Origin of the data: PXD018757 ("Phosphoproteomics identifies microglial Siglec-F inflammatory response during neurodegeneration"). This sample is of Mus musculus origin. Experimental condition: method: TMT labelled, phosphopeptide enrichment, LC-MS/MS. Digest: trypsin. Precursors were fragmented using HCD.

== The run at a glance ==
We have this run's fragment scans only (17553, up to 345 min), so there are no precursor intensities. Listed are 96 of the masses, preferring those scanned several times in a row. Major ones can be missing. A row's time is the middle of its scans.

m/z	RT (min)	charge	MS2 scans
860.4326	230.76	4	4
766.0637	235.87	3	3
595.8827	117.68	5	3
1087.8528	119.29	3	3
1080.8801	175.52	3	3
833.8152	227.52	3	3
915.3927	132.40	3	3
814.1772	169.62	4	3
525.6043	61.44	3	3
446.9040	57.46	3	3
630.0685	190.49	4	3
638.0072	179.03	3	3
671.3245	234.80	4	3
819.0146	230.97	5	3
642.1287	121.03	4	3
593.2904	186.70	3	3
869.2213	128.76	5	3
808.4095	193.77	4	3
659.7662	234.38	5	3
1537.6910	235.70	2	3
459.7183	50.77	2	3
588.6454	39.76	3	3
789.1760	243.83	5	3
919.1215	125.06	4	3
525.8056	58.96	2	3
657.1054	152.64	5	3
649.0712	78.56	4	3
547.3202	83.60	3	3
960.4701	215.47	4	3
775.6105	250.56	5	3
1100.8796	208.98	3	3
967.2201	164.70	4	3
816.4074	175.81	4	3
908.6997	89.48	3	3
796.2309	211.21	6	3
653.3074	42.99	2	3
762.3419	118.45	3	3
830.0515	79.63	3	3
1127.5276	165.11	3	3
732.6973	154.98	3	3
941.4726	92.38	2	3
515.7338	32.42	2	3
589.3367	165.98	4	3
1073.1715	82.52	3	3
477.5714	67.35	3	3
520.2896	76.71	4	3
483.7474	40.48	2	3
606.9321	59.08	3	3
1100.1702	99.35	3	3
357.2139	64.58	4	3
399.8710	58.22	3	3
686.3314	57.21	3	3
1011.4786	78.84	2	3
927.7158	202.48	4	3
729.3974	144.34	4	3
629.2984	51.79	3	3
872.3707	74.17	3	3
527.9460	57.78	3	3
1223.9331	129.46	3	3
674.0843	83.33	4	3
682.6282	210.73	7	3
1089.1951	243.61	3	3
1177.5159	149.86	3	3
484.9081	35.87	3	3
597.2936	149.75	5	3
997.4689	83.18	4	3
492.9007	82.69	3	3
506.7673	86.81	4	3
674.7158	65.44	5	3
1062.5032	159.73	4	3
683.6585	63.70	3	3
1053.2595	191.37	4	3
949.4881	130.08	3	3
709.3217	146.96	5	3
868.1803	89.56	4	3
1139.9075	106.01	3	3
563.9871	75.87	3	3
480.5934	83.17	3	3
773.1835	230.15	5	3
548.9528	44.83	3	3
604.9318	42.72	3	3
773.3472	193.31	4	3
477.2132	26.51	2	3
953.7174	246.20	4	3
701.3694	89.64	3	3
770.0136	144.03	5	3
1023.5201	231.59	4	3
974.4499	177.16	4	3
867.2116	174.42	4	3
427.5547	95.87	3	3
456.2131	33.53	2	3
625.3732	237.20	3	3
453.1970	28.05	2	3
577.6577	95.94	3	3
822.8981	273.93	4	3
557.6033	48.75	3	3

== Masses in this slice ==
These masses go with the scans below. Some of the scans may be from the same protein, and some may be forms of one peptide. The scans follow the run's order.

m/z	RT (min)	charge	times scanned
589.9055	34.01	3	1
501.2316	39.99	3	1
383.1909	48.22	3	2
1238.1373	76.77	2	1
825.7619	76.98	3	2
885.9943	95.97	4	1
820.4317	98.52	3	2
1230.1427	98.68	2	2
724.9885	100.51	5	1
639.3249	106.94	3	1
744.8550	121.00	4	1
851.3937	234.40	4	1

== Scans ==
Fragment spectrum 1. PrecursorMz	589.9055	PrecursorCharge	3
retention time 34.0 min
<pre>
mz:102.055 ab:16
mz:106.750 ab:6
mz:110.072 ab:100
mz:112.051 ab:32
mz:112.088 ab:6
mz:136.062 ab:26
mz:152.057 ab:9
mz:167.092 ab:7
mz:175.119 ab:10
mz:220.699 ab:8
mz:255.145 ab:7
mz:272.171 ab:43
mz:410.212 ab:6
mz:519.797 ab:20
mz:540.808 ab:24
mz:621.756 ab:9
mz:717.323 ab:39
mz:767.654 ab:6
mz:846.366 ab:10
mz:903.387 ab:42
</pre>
Peptide: unassigned

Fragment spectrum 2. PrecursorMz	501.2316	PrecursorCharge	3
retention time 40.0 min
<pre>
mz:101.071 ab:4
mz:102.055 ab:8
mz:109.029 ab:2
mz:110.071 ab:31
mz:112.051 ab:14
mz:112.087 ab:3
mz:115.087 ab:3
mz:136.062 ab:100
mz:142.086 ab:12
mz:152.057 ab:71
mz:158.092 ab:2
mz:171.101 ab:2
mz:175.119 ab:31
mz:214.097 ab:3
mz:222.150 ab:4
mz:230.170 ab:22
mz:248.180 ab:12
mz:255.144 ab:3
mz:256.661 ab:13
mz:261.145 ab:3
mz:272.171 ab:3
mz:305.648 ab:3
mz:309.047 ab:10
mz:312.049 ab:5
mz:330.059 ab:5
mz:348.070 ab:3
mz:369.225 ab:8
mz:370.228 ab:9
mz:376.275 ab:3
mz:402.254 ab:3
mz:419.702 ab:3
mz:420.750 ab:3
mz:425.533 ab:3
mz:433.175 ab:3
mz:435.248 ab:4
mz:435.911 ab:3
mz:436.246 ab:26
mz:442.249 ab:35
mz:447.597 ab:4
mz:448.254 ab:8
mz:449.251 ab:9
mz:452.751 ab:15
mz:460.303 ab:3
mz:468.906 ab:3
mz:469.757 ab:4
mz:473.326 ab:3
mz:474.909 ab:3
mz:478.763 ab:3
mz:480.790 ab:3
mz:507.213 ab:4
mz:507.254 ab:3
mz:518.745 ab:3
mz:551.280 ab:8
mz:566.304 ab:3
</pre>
Peptide: (tmt)-GRS(ph)VEQS(ph)PPR [0.90]
Protein: Dapper homolog 3 (Dact3, Q0PHV7)
Annotation: 175.119 -> y1, 272.171 -> y2, 369.225 -> y3, 222.150 -> b2^2, 305.648 -> b3^2, 419.702 -> b5^2, 158.092 -> y1-17, 255.144 -> y2-17, 566.304 -> y5-98, 256.661 -> b3-98^2, 101.071 -> imm Q, 102.055 -> imm E, 112.087 -> imm R-17, 230.170 -> intact tag

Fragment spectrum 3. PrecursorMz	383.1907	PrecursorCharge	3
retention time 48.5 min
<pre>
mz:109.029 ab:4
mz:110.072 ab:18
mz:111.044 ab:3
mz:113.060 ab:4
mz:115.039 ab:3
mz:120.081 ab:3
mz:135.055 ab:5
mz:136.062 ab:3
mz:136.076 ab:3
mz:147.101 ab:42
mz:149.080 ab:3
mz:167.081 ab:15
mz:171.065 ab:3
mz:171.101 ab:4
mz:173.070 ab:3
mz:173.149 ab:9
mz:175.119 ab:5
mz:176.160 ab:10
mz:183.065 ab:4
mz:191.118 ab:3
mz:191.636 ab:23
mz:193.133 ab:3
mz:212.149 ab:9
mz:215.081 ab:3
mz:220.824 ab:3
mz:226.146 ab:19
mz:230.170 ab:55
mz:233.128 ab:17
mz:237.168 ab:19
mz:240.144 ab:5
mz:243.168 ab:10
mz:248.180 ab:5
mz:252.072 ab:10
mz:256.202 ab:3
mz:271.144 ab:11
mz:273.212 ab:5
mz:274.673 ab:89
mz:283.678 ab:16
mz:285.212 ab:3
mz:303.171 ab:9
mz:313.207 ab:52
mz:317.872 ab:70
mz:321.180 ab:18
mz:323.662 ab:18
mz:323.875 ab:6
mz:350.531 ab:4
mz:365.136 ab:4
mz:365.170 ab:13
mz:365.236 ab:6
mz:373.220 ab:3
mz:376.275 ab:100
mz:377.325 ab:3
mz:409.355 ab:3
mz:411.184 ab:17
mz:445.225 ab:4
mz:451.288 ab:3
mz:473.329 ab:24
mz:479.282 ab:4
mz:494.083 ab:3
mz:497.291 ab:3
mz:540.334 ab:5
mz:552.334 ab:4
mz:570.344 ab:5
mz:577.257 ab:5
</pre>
Peptide: not identified

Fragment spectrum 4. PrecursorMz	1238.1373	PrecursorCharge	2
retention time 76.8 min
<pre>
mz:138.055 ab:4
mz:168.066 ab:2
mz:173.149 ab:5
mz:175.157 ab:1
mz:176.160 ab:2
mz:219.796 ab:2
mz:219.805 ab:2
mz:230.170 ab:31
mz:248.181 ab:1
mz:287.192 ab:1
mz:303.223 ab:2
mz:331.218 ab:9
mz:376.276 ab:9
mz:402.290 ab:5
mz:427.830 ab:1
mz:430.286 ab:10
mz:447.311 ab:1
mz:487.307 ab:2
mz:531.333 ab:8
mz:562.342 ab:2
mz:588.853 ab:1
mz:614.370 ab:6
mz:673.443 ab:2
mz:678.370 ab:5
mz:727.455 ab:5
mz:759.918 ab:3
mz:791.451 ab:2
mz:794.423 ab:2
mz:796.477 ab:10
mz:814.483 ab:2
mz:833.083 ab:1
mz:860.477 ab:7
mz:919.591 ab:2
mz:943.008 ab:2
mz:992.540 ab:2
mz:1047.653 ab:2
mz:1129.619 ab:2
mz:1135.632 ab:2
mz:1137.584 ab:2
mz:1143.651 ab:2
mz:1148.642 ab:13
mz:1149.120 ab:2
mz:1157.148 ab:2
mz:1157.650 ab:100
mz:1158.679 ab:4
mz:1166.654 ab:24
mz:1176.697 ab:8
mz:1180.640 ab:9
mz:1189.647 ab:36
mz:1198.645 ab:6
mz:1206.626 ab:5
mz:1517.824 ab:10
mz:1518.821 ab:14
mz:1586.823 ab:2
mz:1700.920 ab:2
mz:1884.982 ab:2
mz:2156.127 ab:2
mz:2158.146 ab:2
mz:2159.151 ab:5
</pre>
Peptide: (tmt)-TVTM(ox)IS(ph)PEDEQK(tmt)GEK(tmt) [0.99]
Protein: Uncharacterized protein KIAA0513 (Kiaa0513, Q8R0A7)
Annotation: 376.276 -> y1, 562.342 -> y3, 919.591 -> y4, 1047.653 -> y5, 1176.697 -> y6, 1517.824 -> y9, 331.218 -> b1, 430.286 -> b2, 531.333 -> b3, 678.370 -> b4, 791.451 -> b5, 487.307 -> y2-18, 1158.679 -> y6-18, 614.370 -> b4-64, 727.455 -> b5-64, 860.477 -> b6-98, 303.223 -> a1, 402.290 -> a2, 230.170 -> intact tag, 1518.821 -> y9 13C

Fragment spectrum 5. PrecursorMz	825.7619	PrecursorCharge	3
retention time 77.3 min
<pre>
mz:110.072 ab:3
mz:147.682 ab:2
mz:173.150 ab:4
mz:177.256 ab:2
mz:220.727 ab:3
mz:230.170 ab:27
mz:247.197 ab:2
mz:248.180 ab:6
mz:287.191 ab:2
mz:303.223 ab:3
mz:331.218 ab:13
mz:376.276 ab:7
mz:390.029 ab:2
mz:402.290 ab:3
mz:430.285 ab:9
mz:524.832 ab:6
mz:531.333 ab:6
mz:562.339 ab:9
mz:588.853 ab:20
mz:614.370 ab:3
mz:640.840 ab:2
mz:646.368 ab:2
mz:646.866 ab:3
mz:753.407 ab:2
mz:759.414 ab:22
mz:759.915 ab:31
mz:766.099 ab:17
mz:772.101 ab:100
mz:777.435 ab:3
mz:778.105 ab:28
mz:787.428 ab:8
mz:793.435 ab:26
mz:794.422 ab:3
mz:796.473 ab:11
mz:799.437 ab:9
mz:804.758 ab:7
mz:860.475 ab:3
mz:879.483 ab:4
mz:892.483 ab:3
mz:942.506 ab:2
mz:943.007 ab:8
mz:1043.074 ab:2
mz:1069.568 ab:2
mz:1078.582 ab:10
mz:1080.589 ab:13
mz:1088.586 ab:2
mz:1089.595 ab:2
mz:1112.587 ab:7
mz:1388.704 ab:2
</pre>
Same neutral mass as scan 4, at another charge. Recurring here: that scan's b1, b2, b3, y1 and y3.
Peptide: (tmt)-TVTM(ox)IS(ph)PEDEQK(tmt)GEK(tmt) [0.99]
Protein: Uncharacterized protein KIAA0513 (Kiaa0513, Q8R0A7)
Annotation: 376.276 -> y1, 562.339 -> y3, 588.853 -> y6^2, 646.368 -> y7^2, 759.414 -> y9^2, 331.218 -> b1, 430.285 -> b2, 531.333 -> b3, 614.370 -> b4-64, 860.475 -> b6-98, 303.223 -> a1, 402.290 -> a2, 230.170 -> intact tag, 646.866 -> y7^2 13C, 759.915 -> y9^2 13C

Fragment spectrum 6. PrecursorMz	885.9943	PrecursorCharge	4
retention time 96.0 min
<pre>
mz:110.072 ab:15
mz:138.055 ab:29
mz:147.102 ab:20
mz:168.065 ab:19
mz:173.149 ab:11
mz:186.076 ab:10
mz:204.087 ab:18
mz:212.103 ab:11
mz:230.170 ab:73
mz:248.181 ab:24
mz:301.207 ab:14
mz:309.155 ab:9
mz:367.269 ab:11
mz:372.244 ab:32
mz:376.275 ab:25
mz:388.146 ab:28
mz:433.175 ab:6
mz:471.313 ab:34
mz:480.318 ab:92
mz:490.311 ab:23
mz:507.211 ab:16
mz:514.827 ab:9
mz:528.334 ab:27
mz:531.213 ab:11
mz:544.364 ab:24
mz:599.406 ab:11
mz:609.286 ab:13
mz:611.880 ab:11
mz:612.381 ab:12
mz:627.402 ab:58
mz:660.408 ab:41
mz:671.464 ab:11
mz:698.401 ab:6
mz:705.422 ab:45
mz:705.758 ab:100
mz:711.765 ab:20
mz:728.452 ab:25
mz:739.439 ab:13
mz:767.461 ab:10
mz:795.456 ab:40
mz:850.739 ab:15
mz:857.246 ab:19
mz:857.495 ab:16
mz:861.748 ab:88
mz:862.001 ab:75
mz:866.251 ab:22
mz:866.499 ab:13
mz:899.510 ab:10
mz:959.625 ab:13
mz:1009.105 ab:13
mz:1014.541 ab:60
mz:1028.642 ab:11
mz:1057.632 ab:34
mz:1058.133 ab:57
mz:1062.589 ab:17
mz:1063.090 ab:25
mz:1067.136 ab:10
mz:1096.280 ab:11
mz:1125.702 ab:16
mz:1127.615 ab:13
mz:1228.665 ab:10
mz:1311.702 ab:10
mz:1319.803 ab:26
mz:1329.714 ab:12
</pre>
Peptide: (tmt)-AAVGVTGNDITTPPNK(tmt)EPPPS(ph)PEK(tmt)K(tmt) [0.99]
Protein: Microtubule-associated protein 4 (Map4, P27546)
Annotation: 376.275 -> y1, 367.269 -> y2^2, 959.625 -> y4, 480.318 -> y4^2, 301.207 -> b1, 372.244 -> b2, 471.313 -> b3, 528.334 -> b4, 627.402 -> b5, 728.452 -> b6, 899.510 -> b8, 1014.541 -> b9, 1127.615 -> b10, 1228.665 -> b11, 1329.714 -> b12, 1062.589 -> b17^2, 1028.642 -> y5-98, 514.827 -> y5-98^2, 1125.702 -> y6-98, 611.880 -> y7-98^2, 1319.803 -> y8-98, 660.408 -> y8-98^2, 1009.105 -> y12-98^2, 1057.632 -> y13-98^2, 767.461 -> b7-18, 1311.702 -> b12-18, 599.406 -> a5, 309.155 -> int(PPN), 388.146 -> int(TGND), 698.401 -> int(PNK(tmt)E), 795.456 -> int(PPNK(tmt)E), 230.170 -> intact tag, 612.381 -> y7-98^2 13C, 1058.133 -> y13-98^2 13C, 1063.090 -> b17^2 13C

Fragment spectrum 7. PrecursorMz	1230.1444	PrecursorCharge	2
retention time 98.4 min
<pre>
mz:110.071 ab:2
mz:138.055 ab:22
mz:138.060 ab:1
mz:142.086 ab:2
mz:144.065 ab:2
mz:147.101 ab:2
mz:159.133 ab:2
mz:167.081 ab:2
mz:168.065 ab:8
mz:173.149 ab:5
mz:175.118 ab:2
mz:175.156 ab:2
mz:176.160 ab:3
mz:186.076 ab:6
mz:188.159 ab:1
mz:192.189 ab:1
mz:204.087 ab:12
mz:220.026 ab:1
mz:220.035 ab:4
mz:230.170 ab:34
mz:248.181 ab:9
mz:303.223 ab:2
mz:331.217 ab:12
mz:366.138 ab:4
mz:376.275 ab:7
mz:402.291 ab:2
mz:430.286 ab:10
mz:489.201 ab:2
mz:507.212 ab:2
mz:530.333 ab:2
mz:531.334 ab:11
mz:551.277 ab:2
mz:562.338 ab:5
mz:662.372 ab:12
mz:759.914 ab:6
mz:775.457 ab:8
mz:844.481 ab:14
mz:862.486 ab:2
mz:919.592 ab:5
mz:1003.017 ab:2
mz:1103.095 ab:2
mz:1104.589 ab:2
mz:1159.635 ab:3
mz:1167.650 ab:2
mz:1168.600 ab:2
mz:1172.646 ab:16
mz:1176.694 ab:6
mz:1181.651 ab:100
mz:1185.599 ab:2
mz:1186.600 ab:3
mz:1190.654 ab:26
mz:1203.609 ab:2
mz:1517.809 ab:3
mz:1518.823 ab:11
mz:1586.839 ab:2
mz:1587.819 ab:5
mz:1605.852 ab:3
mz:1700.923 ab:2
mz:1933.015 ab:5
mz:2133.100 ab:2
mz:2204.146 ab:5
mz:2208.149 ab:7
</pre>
Against scan 4, this peptide measures about 15.99 Da lighter. Shared peaks include scan 4's b1, b2, b3, y1, y3, y4, y6 and y9. Moved by the same mass: scan 4's b4 to 662.372, b5 to 775.457.
Peptide: (tmt)-TVTMIS(ph)PEDEQK(tmt)GEK(tmt) [0.99]
Protein: Uncharacterized protein KIAA0513 (Kiaa0513, Q8R0A7)
Annotation: 376.275 -> y1, 562.338 -> y3, 919.592 -> y4, 1176.694 -> y6, 1517.809 -> y9, 331.217 -> b1, 430.286 -> b2, 531.334 -> b3, 662.372 -> b4, 775.457 -> b5, 1586.839 -> y10-98, 844.481 -> b6-98, 1185.599 -> b9-98, 303.223 -> a1, 402.291 -> a2, 230.170 -> intact tag, 1186.600 -> b9-98 13C

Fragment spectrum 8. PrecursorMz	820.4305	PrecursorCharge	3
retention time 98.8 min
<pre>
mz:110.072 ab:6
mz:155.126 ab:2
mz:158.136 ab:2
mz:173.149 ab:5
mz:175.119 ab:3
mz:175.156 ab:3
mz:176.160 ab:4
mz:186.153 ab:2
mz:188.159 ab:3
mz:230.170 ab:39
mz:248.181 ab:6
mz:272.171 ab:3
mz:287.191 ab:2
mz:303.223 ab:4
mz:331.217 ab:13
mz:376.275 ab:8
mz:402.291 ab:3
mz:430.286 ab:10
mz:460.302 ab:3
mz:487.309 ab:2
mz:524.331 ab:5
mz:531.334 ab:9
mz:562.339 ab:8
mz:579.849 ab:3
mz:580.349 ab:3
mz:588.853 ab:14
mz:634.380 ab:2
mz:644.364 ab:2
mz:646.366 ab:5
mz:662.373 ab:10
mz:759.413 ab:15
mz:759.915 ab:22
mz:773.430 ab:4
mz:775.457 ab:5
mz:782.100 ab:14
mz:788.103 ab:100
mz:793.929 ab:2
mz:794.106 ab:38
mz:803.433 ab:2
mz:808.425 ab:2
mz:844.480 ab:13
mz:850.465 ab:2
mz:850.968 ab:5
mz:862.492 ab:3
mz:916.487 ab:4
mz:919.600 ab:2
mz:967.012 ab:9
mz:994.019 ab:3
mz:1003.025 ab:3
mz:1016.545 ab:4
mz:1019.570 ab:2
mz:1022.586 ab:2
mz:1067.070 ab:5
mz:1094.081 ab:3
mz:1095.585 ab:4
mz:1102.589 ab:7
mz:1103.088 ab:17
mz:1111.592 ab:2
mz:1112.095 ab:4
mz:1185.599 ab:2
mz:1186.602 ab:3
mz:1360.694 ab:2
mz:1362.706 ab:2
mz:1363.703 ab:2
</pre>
Same neutral mass as scan 7, in a different charge state and at about the same time. Shared peaks include that scan's b1, b2, b3, b4, b5, y1, y3 and y4.
Peptide: (tmt)-TVTMIS(ph)PEDEQK(tmt)GEK(tmt) [0.99]
Protein: Uncharacterized protein KIAA0513 (Kiaa0513, Q8R0A7)
Annotation: 376.275 -> y1, 562.339 -> y3, 919.600 -> y4, 460.302 -> y4^2, 524.331 -> y5^2, 588.853 -> y6^2, 646.366 -> y7^2, 759.413 -> y9^2, 331.217 -> b1, 430.286 -> b2, 531.334 -> b3, 662.373 -> b4, 775.457 -> b5, 487.309 -> y2-18, 579.849 -> y6-18^2, 793.929 -> y10-98^2, 850.465 -> y11-98^2, 644.364 -> b4-18, 844.480 -> b6-98, 1185.599 -> b9-98, 303.223 -> a1, 402.291 -> a2, 634.380 -> a4, 230.170 -> intact tag, 580.349 -> y6-18^2 13C, 759.915 -> y9^2 13C, 850.968 -> y11-98^2 13C, 1186.602 -> b9-98 13C

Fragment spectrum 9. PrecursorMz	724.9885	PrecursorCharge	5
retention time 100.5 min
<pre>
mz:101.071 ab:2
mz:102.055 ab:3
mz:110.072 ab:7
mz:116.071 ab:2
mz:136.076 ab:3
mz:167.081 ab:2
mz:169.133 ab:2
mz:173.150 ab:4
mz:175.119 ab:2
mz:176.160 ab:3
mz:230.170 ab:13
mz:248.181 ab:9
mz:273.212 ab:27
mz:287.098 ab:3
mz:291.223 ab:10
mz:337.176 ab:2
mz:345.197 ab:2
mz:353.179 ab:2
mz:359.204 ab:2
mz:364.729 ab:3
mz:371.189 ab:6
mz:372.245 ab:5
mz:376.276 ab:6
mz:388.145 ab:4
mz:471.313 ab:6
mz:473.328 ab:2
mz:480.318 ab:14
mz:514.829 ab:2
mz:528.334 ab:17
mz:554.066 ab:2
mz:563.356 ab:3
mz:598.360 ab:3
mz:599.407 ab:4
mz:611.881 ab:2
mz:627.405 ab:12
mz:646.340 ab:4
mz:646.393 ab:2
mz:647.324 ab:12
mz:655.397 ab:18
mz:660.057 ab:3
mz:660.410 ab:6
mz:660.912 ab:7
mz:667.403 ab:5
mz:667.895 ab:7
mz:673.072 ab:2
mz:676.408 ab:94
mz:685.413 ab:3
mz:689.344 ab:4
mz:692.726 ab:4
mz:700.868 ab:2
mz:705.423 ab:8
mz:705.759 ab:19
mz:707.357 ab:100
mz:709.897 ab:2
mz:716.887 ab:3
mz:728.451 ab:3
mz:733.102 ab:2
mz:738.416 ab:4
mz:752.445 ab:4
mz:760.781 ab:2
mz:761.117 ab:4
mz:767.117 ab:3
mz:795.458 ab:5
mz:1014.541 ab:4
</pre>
Compared with scan 6, this peptide measures about 79.96 Da heavier. Shared peaks include scan 6's b2, b3, b4, b5, b6, b9, y1 and y4^2.
Peptide: (tmt)-AAVGVTGNDITT(ph)PPNK(tmt)EPPPS(ph)PEK(tmt)K(tmt) [0.75]; alternatively (tmt)-AAVGVTGNDIT(ph)TPPNK(tmt)EPPPS(ph)PEK(tmt)K(tmt) [0.20]
Protein: Microtubule-associated protein 4 (Map4, P27546)
Annotation (first sequence): 376.276 -> y1, 480.318 -> y4^2, 372.245 -> b2, 471.313 -> b3, 528.334 -> b4, 627.405 -> b5, 728.451 -> b6, 1014.541 -> b9, 514.829 -> y5-98^2, 563.356 -> y6-98^2, 611.881 -> y7-98^2, 660.410 -> y8-98^2, 273.212 -> a1, 599.407 -> a5, 287.098 -> int(GND), 388.145 -> int(TGND), 795.458 -> int(PPNK(tmt)E), 102.055 -> imm E, 230.170 -> intact tag, 660.912 -> y8-98^2 13C

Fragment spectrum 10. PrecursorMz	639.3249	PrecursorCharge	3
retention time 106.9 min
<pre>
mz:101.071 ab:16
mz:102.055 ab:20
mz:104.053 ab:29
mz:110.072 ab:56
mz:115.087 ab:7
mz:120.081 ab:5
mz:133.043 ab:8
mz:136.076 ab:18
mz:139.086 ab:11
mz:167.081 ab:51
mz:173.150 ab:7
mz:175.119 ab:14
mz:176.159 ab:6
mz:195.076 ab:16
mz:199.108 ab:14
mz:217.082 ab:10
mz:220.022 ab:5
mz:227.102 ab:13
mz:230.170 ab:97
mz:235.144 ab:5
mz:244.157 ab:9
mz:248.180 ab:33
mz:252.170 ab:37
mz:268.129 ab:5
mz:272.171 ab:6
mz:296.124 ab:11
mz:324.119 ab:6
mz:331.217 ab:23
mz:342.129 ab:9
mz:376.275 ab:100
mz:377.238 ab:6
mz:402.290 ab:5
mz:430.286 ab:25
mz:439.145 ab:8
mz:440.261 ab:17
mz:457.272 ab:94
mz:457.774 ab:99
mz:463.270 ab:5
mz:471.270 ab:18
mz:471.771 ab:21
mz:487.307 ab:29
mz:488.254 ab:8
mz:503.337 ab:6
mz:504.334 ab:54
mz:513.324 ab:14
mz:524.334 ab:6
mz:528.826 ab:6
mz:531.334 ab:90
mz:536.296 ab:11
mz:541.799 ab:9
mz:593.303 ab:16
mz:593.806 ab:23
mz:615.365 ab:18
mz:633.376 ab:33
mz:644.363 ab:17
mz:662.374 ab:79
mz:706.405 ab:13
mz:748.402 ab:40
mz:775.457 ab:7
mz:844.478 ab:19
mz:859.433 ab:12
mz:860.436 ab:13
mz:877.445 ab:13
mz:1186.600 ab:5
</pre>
Relative to scan 8, this peptide measures about 543.32 Da lighter. Shared peaks include that scan's b1, b2, b3, b4, b5 and y1.
Peptide: (tmt)-TVTMIS(ph)PEDEQK(tmt) [0.99]
Protein: Uncharacterized protein KIAA0513 (Kiaa0513, Q8R0A7)
Annotation: 376.275 -> y1, 504.334 -> y2, 633.376 -> y3, 748.402 -> y4, 877.445 -> y5, 331.217 -> b1, 430.286 -> b2, 531.334 -> b3, 662.374 -> b4, 775.457 -> b5, 487.307 -> y2-17, 244.157 -> y2-17^2, 615.365 -> y3-18, 859.433 -> y5-18, 513.324 -> b3-18, 644.363 -> b4-18, 844.478 -> b6-98, 402.290 -> a2, 503.337 -> a3, 199.108 -> int(PE-28), 227.102 -> int(PE), 324.119 -> int(PED-18), 342.129 -> int(PED), 101.071 -> imm Q, 102.055 -> imm E, 104.053 -> imm M, 230.170 -> intact tag

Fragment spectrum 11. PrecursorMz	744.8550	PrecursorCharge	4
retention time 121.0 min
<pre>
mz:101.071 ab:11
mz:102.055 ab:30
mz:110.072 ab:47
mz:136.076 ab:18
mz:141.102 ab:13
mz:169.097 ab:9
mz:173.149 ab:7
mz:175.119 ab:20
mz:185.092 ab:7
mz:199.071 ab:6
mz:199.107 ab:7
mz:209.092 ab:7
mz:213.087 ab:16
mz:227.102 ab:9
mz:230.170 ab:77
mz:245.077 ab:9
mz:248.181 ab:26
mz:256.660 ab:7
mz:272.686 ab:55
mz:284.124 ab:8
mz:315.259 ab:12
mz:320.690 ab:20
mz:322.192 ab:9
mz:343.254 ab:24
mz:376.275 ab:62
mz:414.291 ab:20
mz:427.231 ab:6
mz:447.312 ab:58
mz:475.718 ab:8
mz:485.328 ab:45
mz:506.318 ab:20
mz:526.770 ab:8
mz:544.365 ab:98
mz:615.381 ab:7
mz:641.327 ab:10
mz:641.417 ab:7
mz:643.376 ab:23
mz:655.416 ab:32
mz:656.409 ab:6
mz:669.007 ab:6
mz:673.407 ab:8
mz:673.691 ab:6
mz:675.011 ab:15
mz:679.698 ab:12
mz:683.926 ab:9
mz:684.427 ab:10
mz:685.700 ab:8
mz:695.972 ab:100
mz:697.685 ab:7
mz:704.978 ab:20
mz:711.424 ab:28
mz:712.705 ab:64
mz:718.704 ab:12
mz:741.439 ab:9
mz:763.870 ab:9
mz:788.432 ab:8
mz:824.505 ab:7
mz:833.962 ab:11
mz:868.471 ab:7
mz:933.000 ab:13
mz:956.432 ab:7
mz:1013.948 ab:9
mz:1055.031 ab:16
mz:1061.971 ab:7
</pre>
Peptide: (tmt)-IAAPELQK(tmt)GDS(ph)DS(ph)EEDEPAK(tmt) [0.99]
Protein: Papillary Renal Cell carcinoma (Translocation-associated) (Prcc, Q9EQC8)
Annotation: 376.275 -> y1, 447.312 -> y2, 544.365 -> y3, 272.686 -> y3^2, 673.407 -> y4, 788.432 -> y5, 343.254 -> b1, 414.291 -> b2, 485.328 -> b3, 711.424 -> b5, 824.505 -> b6, 655.416 -> b8^2, 683.926 -> b9^2, 741.439 -> b10^2, 315.259 -> a1, 101.071 -> imm Q, 102.055 -> imm E, 230.170 -> intact tag, 684.427 -> b9^2 13C

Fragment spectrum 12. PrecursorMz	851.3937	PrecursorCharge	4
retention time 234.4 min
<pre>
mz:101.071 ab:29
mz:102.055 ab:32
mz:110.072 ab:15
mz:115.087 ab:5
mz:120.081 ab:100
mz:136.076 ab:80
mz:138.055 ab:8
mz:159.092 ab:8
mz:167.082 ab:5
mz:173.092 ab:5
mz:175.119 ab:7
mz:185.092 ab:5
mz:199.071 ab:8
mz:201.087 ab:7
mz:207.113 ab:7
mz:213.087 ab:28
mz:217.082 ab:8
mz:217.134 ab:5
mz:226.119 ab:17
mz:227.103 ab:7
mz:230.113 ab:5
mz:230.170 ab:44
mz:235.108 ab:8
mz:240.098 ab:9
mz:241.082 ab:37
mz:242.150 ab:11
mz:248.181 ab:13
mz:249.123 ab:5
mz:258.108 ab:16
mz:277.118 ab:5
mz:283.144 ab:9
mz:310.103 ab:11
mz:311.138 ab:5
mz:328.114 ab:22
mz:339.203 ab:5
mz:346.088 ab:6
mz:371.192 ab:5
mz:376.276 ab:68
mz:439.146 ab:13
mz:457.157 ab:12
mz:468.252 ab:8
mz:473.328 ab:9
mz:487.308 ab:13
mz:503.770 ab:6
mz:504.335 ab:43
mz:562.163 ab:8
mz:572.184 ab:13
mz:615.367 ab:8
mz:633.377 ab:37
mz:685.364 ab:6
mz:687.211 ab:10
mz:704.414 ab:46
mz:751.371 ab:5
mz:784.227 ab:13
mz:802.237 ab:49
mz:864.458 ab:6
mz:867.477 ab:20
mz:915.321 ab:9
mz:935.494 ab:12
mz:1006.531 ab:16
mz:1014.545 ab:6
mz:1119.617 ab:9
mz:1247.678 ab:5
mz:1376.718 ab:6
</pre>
Peptide: (ac)-S(ph)ESEDDDIPQLSSHTLAALQEFYAEQK(tmt) [0.75]; alternatively (ac)-SES(ph)EDDDIPQLSSHTLAALQEFYAEQK(tmt) [0.20]
Protein: EEF1A lysine methyltransferase 1 (Eef1akmt1, Q9CY45)
Annotation (first sequence): 376.276 -> y1, 504.335 -> y2, 633.377 -> y3, 704.414 -> y4, 867.477 -> y5, 1014.545 -> y6, 487.308 -> y2-17, 615.367 -> y3-18, 241.082 -> b2-98, 328.114 -> b3-98, 457.157 -> b4-98, 572.184 -> b5-98, 687.211 -> b6-98, 802.237 -> b7-98, 915.321 -> b8-98, 173.092 -> int(AE-28), 199.071 -> int(ES-18), 201.087 -> int(AE), 207.113 -> int(YA-28), 217.082 -> int(ES), 226.119 -> int(PQ), 230.113 -> int(QE-28), 235.108 -> int(YA), 240.098 -> int(QE-18), 242.150 -> int(QL), 249.123 -> int(EF-28), 258.108 -> int(QE), 277.118 -> int(EF), 283.144 -> int(FY-28), 311.138 -> int(FY), 339.203 -> int(IPQ), 346.088 -> int(DDD), 371.192 -> int(LQE), 101.071 -> imm Q, 102.055 -> imm E, 110.072 -> imm H, 120.081 -> imm F, 136.076 -> imm Y, 230.170 -> intact tag

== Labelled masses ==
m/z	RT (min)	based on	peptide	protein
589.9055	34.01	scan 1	no label	-
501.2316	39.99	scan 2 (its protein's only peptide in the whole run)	(tmt)-GRS(ph)VEQS(ph)PPR	Dact3 (rests on one peptide)
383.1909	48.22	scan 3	no label	-
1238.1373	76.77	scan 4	(tmt)-TVTM(ox)IS(ph)PEDEQK(tmt)GEK(tmt)	Kiaa0513
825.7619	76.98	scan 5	(tmt)-TVTM(ox)IS(ph)PEDEQK(tmt)GEK(tmt)	Kiaa0513
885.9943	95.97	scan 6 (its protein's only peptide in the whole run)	(tmt)-AAVGVTGNDITTPPNK(tmt)EPPPS(ph)PEK(tmt)K(tmt)	Map4 (rests on one peptide)
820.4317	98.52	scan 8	(tmt)-TVTMIS(ph)PEDEQK(tmt)GEK(tmt)	Kiaa0513
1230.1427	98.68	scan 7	(tmt)-TVTMIS(ph)PEDEQK(tmt)GEK(tmt)	Kiaa0513
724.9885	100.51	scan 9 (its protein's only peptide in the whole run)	(tmt)-AAVGVTGNDITT(ph)PPNK(tmt)EPPPS(ph)PEK(tmt)K(tmt) (site uncertain)	Map4 (rests on one peptide)
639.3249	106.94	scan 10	(tmt)-TVTMIS(ph)PEDEQK(tmt)	Kiaa0513
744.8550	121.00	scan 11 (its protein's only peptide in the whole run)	(tmt)-IAAPELQK(tmt)GDS(ph)DS(ph)EEDEPAK(tmt)	Prcc (rests on one peptide)
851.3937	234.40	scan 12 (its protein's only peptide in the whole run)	(ac)-S(ph)ESEDDDIPQLSSHTLAALQEFYAEQK(tmt) (site uncertain)	Eef1akmt1 (rests on one peptide)

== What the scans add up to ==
- Scans 4, 5, 7, 8 and 10: 2 peptides of Uncharacterized protein KIAA0513 (Kiaa0513, Q8R0A7). These scans cover residues 270-284 of its 407 residues.